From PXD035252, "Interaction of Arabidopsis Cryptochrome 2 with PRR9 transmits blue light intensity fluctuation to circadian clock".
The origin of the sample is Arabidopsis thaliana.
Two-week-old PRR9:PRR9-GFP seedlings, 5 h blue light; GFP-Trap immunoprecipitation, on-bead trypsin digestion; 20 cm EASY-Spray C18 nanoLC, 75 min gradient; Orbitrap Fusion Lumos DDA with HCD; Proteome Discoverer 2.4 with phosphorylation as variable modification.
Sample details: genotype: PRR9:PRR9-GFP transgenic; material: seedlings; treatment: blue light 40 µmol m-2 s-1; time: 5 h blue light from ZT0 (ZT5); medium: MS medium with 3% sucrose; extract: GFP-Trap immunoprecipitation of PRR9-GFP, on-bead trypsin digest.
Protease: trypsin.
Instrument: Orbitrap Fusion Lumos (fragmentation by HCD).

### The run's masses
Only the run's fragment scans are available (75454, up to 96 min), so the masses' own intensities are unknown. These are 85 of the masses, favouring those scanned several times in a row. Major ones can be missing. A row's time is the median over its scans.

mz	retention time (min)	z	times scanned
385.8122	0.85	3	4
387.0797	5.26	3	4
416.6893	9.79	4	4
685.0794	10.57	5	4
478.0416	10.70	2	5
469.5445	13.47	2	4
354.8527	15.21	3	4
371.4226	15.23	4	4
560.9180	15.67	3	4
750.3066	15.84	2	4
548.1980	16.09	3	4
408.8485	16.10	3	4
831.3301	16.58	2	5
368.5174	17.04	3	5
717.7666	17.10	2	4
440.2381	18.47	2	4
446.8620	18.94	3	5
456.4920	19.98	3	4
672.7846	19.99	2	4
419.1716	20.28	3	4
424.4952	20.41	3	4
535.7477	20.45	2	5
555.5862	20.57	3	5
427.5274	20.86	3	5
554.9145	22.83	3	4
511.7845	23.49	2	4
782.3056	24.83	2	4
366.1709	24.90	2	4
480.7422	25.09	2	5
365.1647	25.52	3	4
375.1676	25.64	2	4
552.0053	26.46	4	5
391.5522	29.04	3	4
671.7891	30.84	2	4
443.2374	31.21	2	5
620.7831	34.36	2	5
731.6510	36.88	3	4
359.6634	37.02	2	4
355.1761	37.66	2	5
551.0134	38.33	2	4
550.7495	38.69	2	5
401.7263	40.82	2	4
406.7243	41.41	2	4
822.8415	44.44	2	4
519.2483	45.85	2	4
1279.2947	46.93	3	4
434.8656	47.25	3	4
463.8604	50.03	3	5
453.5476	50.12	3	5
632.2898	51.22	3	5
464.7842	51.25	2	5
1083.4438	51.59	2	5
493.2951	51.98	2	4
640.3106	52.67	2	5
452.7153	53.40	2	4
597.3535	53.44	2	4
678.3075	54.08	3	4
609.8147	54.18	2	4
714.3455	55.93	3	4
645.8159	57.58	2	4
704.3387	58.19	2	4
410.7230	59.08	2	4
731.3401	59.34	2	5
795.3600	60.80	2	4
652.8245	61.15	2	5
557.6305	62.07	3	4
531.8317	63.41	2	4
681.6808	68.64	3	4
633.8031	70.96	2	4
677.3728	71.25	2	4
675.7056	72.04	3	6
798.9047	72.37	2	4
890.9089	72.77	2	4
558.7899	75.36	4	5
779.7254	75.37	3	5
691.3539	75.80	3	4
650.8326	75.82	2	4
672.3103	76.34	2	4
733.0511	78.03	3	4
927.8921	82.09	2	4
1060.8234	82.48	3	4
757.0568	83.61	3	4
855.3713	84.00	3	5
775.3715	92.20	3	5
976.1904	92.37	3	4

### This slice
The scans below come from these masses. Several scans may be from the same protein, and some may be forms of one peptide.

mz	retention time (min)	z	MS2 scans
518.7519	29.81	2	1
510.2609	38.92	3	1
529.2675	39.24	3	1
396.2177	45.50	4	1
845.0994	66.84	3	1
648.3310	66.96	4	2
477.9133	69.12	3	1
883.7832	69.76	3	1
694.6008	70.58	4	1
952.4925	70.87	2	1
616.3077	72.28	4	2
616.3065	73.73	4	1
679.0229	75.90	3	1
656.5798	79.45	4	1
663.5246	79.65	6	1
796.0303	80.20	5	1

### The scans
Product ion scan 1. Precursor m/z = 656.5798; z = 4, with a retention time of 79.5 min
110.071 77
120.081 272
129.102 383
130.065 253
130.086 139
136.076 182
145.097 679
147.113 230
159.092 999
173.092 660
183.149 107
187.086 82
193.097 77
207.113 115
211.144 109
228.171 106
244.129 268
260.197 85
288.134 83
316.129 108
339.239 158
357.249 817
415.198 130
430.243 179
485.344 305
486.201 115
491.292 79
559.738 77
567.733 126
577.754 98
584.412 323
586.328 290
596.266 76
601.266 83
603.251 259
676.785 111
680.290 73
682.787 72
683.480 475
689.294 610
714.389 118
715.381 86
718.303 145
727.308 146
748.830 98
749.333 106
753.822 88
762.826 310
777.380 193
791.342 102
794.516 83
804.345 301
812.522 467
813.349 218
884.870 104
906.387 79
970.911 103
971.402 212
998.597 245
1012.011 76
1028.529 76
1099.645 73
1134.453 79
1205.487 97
Annotated peaks:
147.11: y(1)
260.20: y(2)
357.25: y(3)
485.34: y(4)
584.41: y(5)
683.48: y(6)
812.52: y(7)
998.60: y(8)
1099.65: y(9)
1012.01: y(17)^2+
173.09: b(2)
244.13: b(3)
601.27: b(6)
596.27: b(11)^2+
689.29: b(13)^2+
762.83: b(14)^2+
813.35: b(15)^2+
906.39: b(16)^2+
970.91: b(17)^2+
129.10: y(1)-H2O
130.09: y(1)-NH3
339.24: y(3)-H2O
794.52: y(7)-H2O
491.29: y(8)-NH3^2+
680.29: b(13)-H2O^2+
753.82: b(14)-H2O^2+
804.35: b(15)-H2O^2+
145.10: a(2)
183.15: int(PL-CO)
211.14: int(PL)
228.17: int(VK)
288.13: int(TW)
316.13: int(WE)
415.20: int(WEV)
110.07: imm. H
120.08: imm. F
136.08: imm. Y
159.09: imm. W
First choice: TAAYGHFGRDDADFTWEVVKPLK
Chance of being right: 99%

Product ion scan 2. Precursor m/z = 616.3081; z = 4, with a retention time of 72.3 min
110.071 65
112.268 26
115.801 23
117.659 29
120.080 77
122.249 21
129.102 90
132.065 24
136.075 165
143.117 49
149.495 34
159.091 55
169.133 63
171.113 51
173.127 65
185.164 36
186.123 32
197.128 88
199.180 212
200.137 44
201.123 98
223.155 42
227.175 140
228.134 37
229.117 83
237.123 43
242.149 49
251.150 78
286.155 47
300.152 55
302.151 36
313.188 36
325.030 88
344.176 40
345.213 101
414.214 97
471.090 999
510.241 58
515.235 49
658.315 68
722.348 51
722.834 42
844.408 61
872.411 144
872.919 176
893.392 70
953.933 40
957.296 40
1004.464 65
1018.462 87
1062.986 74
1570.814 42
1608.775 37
Annotated peaks:
345.21: y(3)
658.32: y(13)^2+
722.35: y(15)^2+
872.41: y(18)^2+
953.93: y(19)^2+
1004.46: y(20)^2+
227.18: b(2)
129.10: y(1)-H2O
286.16: y(5)-NH3^2+
199.18: a(2)
110.07: imm. H
120.08: imm. F
136.08: imm. Y
159.09: imm. W
872.92: y(18)^2+ M+1
First choice: IIIDTYGGWGAH[+57.0215]GGGAFSGKDPTK
Chance of being right: 30%

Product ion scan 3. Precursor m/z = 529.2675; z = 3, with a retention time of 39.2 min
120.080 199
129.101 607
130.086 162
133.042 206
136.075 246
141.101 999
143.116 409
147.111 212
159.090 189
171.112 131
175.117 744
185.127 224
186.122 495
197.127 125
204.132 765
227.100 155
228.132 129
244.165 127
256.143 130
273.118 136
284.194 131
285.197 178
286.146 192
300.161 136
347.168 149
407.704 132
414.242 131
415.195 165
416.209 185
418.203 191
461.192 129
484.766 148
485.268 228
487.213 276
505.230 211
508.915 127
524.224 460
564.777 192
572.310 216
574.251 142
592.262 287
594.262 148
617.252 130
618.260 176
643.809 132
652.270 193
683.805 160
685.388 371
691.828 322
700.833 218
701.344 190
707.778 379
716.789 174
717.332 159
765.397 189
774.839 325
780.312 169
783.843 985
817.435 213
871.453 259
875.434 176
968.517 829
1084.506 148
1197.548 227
Annotated peaks:
147.11: y(1)
204.13: y(2)
416.21: y(4)
572.31: y(5)
685.39: y(6)
968.52: y(8)
484.77: y(8)^2+
564.78: y(9)^2+
643.81: y(11)^2+
700.83: y(12)^2+
186.12: b(1)
300.16: b(2)
618.26: b(5)
691.83: b(11)^2+
129.10: y(1)-H2O
130.09: y(1)-NH3
273.12: int(NGT)
765.40: int(PWLRPD)
133.04: imm. C(cam)
159.09: imm. W
First choice: [+57.0215]-KNGTC[+57.0215]PWLRPDGK
Chance of being right: 80%
Could also be: K[+57.0215]NGTC[+57.0215]PWLRPDGK 10%
Localization is not certain.

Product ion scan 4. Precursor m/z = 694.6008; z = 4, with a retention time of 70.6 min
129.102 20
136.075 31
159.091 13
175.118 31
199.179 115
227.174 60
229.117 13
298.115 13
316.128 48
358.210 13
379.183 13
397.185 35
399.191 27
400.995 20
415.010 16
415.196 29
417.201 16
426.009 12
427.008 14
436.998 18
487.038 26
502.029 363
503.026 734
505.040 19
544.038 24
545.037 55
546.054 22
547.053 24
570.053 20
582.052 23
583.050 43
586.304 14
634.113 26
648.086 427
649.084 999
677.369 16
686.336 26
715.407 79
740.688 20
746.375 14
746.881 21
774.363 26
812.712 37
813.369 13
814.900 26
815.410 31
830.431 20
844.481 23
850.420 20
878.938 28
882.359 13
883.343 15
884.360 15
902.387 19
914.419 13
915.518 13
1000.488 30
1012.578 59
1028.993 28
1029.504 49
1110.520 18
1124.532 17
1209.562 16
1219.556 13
Annotated peaks:
175.12: y(1)
715.41: y(6)
358.21: y(6)^2+
830.43: y(7)
746.38: y(15)^2+
814.90: y(16)^2+
850.42: y(17)^2+
878.94: y(18)^2+
586.30: y(18)^3+
1000.49: y(20)^2+
1028.99: y(21)^2+
686.34: y(21)^3+
1110.52: y(22)^2+
740.69: y(22)^3+
774.36: y(23)^3+
812.71: y(24)^3+
227.17: b(2)
1209.56: y(24)-H2O^2+
199.18: a(2)
136.08: imm. Y
159.09: imm. W
746.88: y(15)^2+ M+1
1029.50: y(21)^2+ M+1
First choice: IIIDTYGGWGAHGGGAFSGKDPTKVDR
Chance of being right: 99%

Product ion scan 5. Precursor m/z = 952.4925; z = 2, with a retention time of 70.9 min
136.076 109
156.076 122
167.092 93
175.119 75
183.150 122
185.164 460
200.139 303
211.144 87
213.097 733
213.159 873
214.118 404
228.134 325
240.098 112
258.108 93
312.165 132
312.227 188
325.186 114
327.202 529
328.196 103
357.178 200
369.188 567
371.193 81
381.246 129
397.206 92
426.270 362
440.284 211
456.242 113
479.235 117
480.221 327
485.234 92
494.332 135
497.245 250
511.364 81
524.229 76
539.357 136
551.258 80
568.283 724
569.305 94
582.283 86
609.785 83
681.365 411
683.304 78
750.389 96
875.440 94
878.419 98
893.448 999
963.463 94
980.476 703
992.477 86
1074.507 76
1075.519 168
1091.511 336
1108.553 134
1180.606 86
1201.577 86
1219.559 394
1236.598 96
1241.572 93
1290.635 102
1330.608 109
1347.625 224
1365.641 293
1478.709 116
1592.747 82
Annotated peaks:
213.10: y(2)
312.17: y(3)
369.19: y(4)
497.25: y(5)
568.28: y(6)
681.37: y(7)
893.45: y(9)
980.48: y(10)
1236.60: y(12)
1365.64: y(13)
1478.71: y(14)
1592.75: y(15)
213.16: b(2)
312.23: b(3)
426.27: b(4)
539.36: b(5)
480.22: y(5)-NH3
551.26: y(6)-NH3
875.44: y(9)-H2O
963.46: y(10)-NH3
1091.51: y(11)-NH3
1219.56: y(12)-NH3
1347.63: y(13)-H2O
185.16: a(2)
200.14: int(NI-CO)
214.12: int(VN)
228.13: int(NI)
240.10: int(EQ-H2O)
258.11: int(EQ)
327.20: int(LVN)
357.18: int(NIE)
371.19: int(IEQ)
397.21: int(PDIA)
440.28: int(LVNI)
456.24: int(VNIE)
485.23: int(NIEQ)
582.28: int(PDIAQG)
First choice: VLVNIEQQSPDIAQGVHG
Chance of being right: 99%

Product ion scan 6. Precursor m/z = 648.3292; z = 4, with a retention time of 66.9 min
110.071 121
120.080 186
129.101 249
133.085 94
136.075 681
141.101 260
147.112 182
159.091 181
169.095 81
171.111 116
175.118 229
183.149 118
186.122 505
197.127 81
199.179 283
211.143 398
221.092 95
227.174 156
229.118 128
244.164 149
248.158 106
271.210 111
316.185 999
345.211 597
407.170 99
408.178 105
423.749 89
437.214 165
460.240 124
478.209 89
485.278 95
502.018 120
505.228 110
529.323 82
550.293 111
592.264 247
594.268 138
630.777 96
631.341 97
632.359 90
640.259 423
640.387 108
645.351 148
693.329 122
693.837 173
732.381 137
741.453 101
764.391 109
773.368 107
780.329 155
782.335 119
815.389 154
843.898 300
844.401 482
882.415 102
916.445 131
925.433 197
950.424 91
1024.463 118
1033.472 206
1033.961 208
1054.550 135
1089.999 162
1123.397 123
Annotated peaks:
147.11: y(1)
248.16: y(2)
345.21: y(3)
460.24: y(4)
645.35: y(6)
732.38: y(7)
693.84: y(15)^2+
815.39: y(17)^2+
843.90: y(18)^2+
925.43: y(19)^2+
1033.47: y(21)^2+
1090.00: y(22)^2+
186.12: b(1)
640.39: b(5)
741.45: b(6)
631.34: b(11)^2+
129.10: y(1)-H2O
1024.46: y(21)-H2O^2+
141.10: b(2)-H2O^2+
271.21: a(2)
199.18: int(II-CO)
221.09: int(YG)
227.17: int(II)
229.12: int(ID)
110.07: imm. H
120.08: imm. F
136.08: imm. Y
159.09: imm. W
844.40: y(18)^2+ M+1
First choice: [+57.0215]-KIIIDTYGGWGAHGGGAFSGKDPTK
Chance of being right: 80%
Could also be: K[+57.0215]IIIDTYGGWGAHGGGAFSGKDPTK 10%
Localization is not certain.

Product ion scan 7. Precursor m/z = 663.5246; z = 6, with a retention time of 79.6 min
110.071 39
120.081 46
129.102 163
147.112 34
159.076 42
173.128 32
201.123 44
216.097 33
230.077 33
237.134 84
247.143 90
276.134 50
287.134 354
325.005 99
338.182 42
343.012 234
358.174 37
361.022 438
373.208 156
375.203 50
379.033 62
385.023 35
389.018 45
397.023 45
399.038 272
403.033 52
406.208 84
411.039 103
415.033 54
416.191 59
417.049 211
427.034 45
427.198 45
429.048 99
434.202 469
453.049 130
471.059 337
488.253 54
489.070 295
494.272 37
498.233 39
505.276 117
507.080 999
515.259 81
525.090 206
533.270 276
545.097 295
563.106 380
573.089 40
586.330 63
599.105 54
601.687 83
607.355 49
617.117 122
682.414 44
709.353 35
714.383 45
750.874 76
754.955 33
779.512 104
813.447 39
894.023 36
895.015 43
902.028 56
Annotated peaks: nothing assigned
First choice: none found

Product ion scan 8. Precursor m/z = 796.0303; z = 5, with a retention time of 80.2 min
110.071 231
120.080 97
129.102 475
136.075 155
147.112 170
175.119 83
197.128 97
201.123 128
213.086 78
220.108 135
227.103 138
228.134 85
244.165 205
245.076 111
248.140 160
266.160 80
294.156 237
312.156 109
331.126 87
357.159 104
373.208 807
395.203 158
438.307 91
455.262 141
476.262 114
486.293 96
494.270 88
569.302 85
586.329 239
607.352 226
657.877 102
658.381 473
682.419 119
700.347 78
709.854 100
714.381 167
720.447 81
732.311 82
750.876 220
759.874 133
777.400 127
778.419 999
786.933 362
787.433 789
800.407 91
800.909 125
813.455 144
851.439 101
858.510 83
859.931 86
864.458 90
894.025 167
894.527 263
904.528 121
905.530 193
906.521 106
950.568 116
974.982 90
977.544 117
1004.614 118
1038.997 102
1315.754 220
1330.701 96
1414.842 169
Annotated peaks:
147.11: y(1)
373.21: y(3)
486.29: y(4)
682.42: y(6)
858.51: y(15)^2+
894.03: y(16)^2+
950.57: y(17)^2+
294.16: b(2)
395.20: b(3)
494.27: b(4)
607.35: b(5)
720.45: b(6)
759.87: b(13)^2+
859.93: b(15)^2+
1039.00: b(18)^2+
129.10: y(1)-H2O
476.26: b(4)-H2O
700.35: b(12)-H2O^2+
750.88: b(13)-H2O^2+
800.41: b(14)-H2O^2+
800.91: b(14)-NH3^2+
851.44: b(15)-NH3^2+
266.16: a(2)
331.13: int(TND)
438.31: int(VIKP)
110.07: imm. H
894.53: y(16)^2+ M+1
First choice: VH[+57.0215]TVLISTQHDETVTNDEIAADLKEHVIKPVIPEK
Chance of being right: 20%
Could also be: [+57.0215]-VHTVLISTQHDETVTNDEIAADLKEHVIKPVIPEK 15%
Localization is not certain.

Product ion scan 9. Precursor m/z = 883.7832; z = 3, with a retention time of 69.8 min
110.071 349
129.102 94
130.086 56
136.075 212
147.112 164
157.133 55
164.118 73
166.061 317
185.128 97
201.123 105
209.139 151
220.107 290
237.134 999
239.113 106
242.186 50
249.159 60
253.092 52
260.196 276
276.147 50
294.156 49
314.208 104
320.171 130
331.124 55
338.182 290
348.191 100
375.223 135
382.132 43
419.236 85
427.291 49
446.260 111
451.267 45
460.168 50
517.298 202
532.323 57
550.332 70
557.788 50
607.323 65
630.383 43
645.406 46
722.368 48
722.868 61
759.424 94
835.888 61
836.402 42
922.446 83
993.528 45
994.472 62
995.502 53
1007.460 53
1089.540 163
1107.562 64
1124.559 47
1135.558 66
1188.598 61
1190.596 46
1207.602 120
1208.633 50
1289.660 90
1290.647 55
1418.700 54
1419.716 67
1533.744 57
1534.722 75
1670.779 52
Annotated peaks:
147.11: y(1)
260.20: y(2)
375.22: y(3)
446.26: y(4)
517.30: y(5)
630.38: y(6)
759.42: y(7)
1089.54: y(10)
1188.60: y(11)
1289.66: y(12)
1418.70: y(13)
1670.78: y(15)
835.89: y(15)^2+
237.13: b(2)
338.18: b(3)
550.33: b(5)
129.10: y(1)-H2O
130.09: y(1)-NH3
242.19: y(2)-H2O
320.17: b(3)-H2O
419.24: b(4)-H2O
532.32: b(5)-H2O
645.41: b(6)-H2O
607.32: b(11)-H2O^2+
722.37: b(13)-H2O^2+
209.14: a(2)
157.13: int(IA-CO)
185.13: int(IA)
201.12: int(TV)
239.11: int(HT)
253.09: int(HD)
314.21: int(TVL)
331.12: int(TND)
382.13: int(HDE)
427.29: int(TVLI)
451.27: int(HTVL)
460.17: int(TNDE)
110.07: imm. H
722.87: b(13)-H2O^2+ M+1
First choice: VHTVLISTQHDETVTNDEIAADLK
Chance of being right: 99%

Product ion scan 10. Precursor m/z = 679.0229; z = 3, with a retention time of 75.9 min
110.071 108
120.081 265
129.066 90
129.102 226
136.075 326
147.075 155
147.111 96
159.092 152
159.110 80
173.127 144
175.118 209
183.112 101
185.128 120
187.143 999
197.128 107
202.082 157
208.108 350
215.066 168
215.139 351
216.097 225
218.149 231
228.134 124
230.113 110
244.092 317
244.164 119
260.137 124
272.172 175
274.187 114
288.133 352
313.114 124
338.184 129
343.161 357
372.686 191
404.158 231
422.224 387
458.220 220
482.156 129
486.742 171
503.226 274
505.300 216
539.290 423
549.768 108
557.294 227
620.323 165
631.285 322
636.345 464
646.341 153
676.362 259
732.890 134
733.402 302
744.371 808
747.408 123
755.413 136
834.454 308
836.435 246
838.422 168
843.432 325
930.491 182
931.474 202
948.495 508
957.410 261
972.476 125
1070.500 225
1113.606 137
Annotated peaks:
147.11: y(1)
218.15: y(2)
505.30: y(5)
620.32: y(6)
733.40: y(7)
834.45: y(8)
948.50: y(9)
215.14: b(2)
458.22: b(4)
557.29: b(5)
129.10: y(1)-H2O
930.49: y(9)-H2O
931.47: y(9)-NH3
197.13: b(2)-H2O
539.29: b(5)-H2O
187.14: a(2)
343.16: int(NEV)
First choice: TINEVVGSTSVNTLDSSIAK
Chance of being right: 99%

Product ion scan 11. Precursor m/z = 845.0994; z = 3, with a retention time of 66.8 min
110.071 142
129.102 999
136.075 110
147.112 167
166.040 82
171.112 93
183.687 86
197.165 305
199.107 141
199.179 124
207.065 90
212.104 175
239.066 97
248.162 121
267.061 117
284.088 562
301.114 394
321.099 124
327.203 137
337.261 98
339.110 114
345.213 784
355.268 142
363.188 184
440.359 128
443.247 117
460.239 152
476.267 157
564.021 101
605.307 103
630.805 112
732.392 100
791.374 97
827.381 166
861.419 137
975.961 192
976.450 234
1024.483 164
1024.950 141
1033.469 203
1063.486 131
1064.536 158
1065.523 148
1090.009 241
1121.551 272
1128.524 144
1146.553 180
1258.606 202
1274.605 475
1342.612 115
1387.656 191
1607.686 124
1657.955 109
Annotated peaks:
147.11: y(1)
248.16: y(2)
345.21: y(3)
460.24: y(4)
732.39: y(7)
1064.54: y(11)
1121.55: y(12)
1258.61: y(13)
975.96: y(20)^2+
1033.47: y(21)^2+
1090.01: y(22)^2+
1146.55: y(23)^2+
355.27: b(3)
129.10: y(1)-H2O
327.20: y(3)-H2O
1024.95: y(21)-NH3^2+
337.26: b(3)-H2O
443.25: int(IIDT)
110.07: imm. H
136.08: imm. Y
First choice: KIIIDTYGGWGAHGGGAFSGKDPTK
Chance of being right: 99%

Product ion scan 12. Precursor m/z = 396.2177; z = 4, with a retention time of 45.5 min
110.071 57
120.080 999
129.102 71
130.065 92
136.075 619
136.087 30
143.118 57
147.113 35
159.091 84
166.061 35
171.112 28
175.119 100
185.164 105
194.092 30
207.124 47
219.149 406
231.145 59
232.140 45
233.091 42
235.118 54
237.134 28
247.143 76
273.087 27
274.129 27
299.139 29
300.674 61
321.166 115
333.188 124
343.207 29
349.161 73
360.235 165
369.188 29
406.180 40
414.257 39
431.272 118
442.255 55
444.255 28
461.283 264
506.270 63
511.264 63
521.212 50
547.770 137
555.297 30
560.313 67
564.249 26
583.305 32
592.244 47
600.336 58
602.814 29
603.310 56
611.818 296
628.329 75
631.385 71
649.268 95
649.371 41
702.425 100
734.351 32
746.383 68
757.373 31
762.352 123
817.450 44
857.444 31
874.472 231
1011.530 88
Annotated peaks:
147.11: y(1)
461.28: y(4)
231.15: y(4)^2+
631.39: y(6)
702.43: y(7)
817.45: y(8)
874.47: y(9)
1011.53: y(10)
506.27: y(10)^2+
583.31: y(12)^2+
247.14: b(2)
611.82: b(13)^2+
129.10: y(1)-H2O
343.21: y(3)-NH3
444.26: y(4)-NH3
857.44: y(9)-NH3
603.31: y(13)-NH3^2+
602.81: b(13)-H2O^2+
219.15: a(2)
143.12: int(IG-CO)
171.11: int(IG)
207.12: int(PH-CO)
235.12: int(PH)
349.16: int(GGPH)
110.07: imm. H
120.08: imm. F
First choice: FVIGGPHGDAGLTGRK
Chance of being right: 99%

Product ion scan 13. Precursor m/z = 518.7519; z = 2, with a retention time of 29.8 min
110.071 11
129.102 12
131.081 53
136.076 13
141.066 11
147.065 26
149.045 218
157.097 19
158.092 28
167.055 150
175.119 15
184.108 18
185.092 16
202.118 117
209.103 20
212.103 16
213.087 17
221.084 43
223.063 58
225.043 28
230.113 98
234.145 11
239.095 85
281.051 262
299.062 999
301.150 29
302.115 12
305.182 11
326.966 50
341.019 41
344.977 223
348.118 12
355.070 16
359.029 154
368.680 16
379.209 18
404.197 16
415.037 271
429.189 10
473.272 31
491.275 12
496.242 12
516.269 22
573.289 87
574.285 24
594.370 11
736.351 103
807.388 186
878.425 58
Annotated peaks:
175.12: y(1)
379.21: y(3)
516.27: y(4)
573.29: y(5)
736.35: y(6)
368.68: y(6)^2+
807.39: y(7)
404.20: y(7)^2+
878.43: y(8)
230.11: b(2)
301.15: b(3)
158.09: y(1)-NH3
212.10: b(2)-H2O
131.08: a(1)
202.12: a(2)
429.19: int(AYGH)
110.07: imm. H
136.08: imm. Y
First choice: [+57.0215]-TAAYGHFGR
Chance of being right: 85%

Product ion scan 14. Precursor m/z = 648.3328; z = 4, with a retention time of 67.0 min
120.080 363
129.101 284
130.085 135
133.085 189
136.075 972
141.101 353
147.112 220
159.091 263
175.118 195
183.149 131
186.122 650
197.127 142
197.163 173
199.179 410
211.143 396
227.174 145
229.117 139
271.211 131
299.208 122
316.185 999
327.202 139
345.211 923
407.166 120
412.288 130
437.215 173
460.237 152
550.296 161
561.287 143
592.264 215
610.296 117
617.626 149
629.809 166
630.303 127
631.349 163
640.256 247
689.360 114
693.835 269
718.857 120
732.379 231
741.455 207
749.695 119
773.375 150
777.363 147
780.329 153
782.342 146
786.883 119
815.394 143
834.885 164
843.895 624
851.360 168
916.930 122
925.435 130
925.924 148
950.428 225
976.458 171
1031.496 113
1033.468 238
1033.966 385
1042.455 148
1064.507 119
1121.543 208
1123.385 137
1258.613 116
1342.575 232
Relative to scan 11, this peptide measures about 57.03 Da heavier. The peaks in common include scan 11's y(1), y(3), y(4), y(7), y(12), y(13) and y(21)^2+. Moved by the same mass: scan 11's b(3) to 412.29.
Annotated peaks:
147.11: y(1)
345.21: y(3)
460.24: y(4)
732.38: y(7)
1121.54: y(12)
561.29: y(12)^2+
1258.61: y(13)
629.81: y(13)^2+
693.84: y(15)^2+
786.88: y(16)^2+
815.39: y(17)^2+
843.90: y(18)^2+
925.44: y(19)^2+
1033.47: y(21)^2+
186.12: b(1)
299.21: b(2)
412.29: b(3)
741.46: b(6)
129.10: y(1)-H2O
130.09: y(1)-NH3
327.20: y(3)-H2O
834.89: y(18)-H2O^2+
916.93: y(19)-NH3^2+
141.10: b(2)-H2O^2+
271.21: a(2)
199.18: int(II-CO)
227.17: int(II)
229.12: int(ID)
120.08: imm. F
136.08: imm. Y
159.09: imm. W
1033.97: y(21)^2+ M+1
First choice: [+57.0215]-KIIIDTYGGWGAHGGGAFSGKDPTK
Chance of being right: 80%
Could also be: K[+57.0215]IIIDTYGGWGAHGGGAFSGKDPTK 10%
Localization is not certain.

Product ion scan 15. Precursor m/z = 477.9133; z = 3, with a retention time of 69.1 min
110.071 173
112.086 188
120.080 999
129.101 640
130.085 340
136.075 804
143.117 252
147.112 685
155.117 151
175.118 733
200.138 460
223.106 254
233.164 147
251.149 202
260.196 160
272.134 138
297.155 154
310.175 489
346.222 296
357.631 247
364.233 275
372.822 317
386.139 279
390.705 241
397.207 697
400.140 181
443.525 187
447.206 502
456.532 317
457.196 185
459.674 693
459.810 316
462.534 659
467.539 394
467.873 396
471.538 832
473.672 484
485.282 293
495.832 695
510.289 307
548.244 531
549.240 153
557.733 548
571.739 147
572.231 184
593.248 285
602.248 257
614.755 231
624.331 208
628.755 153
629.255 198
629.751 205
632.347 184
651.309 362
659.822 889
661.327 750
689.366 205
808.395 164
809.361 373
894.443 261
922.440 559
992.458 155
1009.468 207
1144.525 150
Annotated peaks:
147.11: y(1)
310.18: y(2)
397.21: y(3)
510.29: y(4)
624.33: y(5)
659.82: y(10)^2+
661.33: b(5)
808.40: b(6)
922.44: b(7)
129.10: y(1)-H2O
130.09: y(1)-NH3
651.31: y(10)-NH3^2+
233.16: a(2)
894.44: a(7)
548.24: int(FRED)
112.09: imm. R-NH3
120.08: imm. F
136.08: imm. Y
First choice: IFREDFNISYK
Chance of being right: 99%

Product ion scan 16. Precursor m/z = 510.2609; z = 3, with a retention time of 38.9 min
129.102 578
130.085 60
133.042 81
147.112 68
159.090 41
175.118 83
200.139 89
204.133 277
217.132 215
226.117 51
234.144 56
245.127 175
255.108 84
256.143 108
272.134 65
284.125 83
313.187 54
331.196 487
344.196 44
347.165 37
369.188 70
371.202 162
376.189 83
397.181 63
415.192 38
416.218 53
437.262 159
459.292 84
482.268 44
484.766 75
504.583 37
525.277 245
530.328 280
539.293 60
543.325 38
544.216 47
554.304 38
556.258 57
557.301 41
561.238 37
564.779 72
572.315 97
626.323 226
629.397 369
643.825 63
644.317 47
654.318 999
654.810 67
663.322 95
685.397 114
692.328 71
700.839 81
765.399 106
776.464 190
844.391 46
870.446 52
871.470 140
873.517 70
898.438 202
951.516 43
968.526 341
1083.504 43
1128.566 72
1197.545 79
Annotated peaks:
147.11: y(1)
204.13: y(2)
416.22: y(4)
572.32: y(5)
685.40: y(6)
871.47: y(7)
968.53: y(8)
484.77: y(8)^2+
1128.57: y(9)
564.78: y(9)^2+
643.83: y(11)^2+
700.84: y(12)^2+
561.24: b(5)
844.39: b(7)
663.32: b(11)^2+
129.10: y(1)-H2O
130.09: y(1)-NH3
554.30: y(5)-H2O
951.52: y(8)-NH3
692.33: y(12)-NH3^2+
226.12: b(2)-NH3
544.22: b(5)-NH3
654.32: b(11)-H2O^2+
654.81: b(11)-NH3^2+
504.58: p-NH3^3+
369.19: int(RPD)
482.27: int(LRPD)
765.40: int(PWLRPD)
133.04: imm. C(cam)
159.09: imm. W
First choice: KNGTC[+57.0215]PWLRPDGK
Chance of being right: 99%
Another precursor seems to contribute: DRVPGEPFVAKPSK, charge 3, m/z 509.62; its peaks: y(2) 234.14, b(2) 272.13, y(3) 331.20, b(3) 371.20, y(4) 459.29, b(5) 525.28, y(5) 530.33, y(6) 629.40, y(7) 776.46, y(8) 873.52, b(8) 898.44

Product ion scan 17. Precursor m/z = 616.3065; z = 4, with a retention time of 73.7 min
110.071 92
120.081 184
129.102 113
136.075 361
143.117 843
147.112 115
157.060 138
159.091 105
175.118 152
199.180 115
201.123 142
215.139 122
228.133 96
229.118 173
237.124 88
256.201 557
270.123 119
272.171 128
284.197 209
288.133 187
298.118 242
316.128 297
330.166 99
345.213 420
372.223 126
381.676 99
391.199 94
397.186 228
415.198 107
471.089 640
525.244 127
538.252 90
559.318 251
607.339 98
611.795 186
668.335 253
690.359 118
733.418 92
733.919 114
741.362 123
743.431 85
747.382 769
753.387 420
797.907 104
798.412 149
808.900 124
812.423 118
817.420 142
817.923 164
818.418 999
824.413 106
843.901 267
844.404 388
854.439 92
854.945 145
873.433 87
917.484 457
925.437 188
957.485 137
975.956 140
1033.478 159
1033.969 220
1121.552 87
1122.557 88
Annotated peaks:
147.11: y(1)
345.21: y(3)
1121.55: y(12)
843.90: y(18)^2+
925.44: y(19)^2+
975.96: y(20)^2+
1033.48: y(21)^2+
284.20: b(2)
668.34: b(20)^3+
129.10: y(1)-H2O
143.12: a(1)
256.20: a(2)
611.80: p-H2O^4+
330.17: int(IDT)
110.07: imm. H
120.08: imm. F
136.08: imm. Y
159.09: imm. W
844.40: y(18)^2+ M+1
1122.56: y(12) M+1
First choice: [+57.0215]-IIIDTYGGWGAHGGGAFSGKDPTK
Chance of being right: 30%

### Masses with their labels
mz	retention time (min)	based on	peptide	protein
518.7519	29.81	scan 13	[+57.0215]-TAAYGHFGR	METK4 (or a close relative)
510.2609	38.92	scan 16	KNGTC[+57.0215]PWLRPDGK	METK4
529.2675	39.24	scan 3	[+57.0215]-KNGTC[+57.0215]PWLRPDGK (site uncertain)	METK4
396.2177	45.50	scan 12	FVIGGPHGDAGLTGRK	METK4 (or a close relative)
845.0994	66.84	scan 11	KIIIDTYGGWGAHGGGAFSGKDPTK	METK4 (or a close relative)
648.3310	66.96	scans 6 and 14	[+57.0215]-KIIIDTYGGWGAHGGGAFSGKDPTK (site uncertain)	METK4 (or a close relative)
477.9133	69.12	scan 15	IFREDFNISYK	RH21
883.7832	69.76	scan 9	VHTVLISTQHDETVTNDEIAADLK	METK4 (or a close relative)
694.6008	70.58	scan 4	IIIDTYGGWGAHGGGAFSGKDPTKVDR	METK4 (or a close relative)
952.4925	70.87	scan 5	VLVNIEQQSPDIAQGVHG	METK4 (or a close relative)
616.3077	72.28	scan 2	IIIDTYGGWGAH[+57.0215]GGGAFSGKDPTK (only a guess)	METK4 (or a close relative), if the peptide is right
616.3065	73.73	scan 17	[+57.0215]-IIIDTYGGWGAHGGGAFSGKDPTK (only a guess)	METK4 (or a close relative), if the peptide is right
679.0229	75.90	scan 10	TINEVVGSTSVNTLDSSIAK	RH21
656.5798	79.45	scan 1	TAAYGHFGRDDADFTWEVVKPLK	METK4
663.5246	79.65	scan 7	not assigned	-
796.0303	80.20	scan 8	VH[+57.0215]TVLISTQHDETVTNDEIAADLKEHVIKPVIPEK (only a guess)	METK4, if the peptide is right

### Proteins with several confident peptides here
- Scans 1, 3, 4, 5, 6, 9, 11, 12, 13, 14 and 16: 8 peptides of S-adenosylmethionine synthase 4 (METK4, Q9LUT2). These scans cover residues 92-109, 157-169, 188-211, 238-280 and 365-387 of its 393 residues. 6 of the peptides could also come from a close relative. Scans 2, 8 and 17 may belong here too.
- Scans 10 and 15: 2 peptides of DEAD-box ATP-dependent RNA helicase 21 (RH21, P93008). These scans cover residues 4-23 and 294-304 of its 733 residues.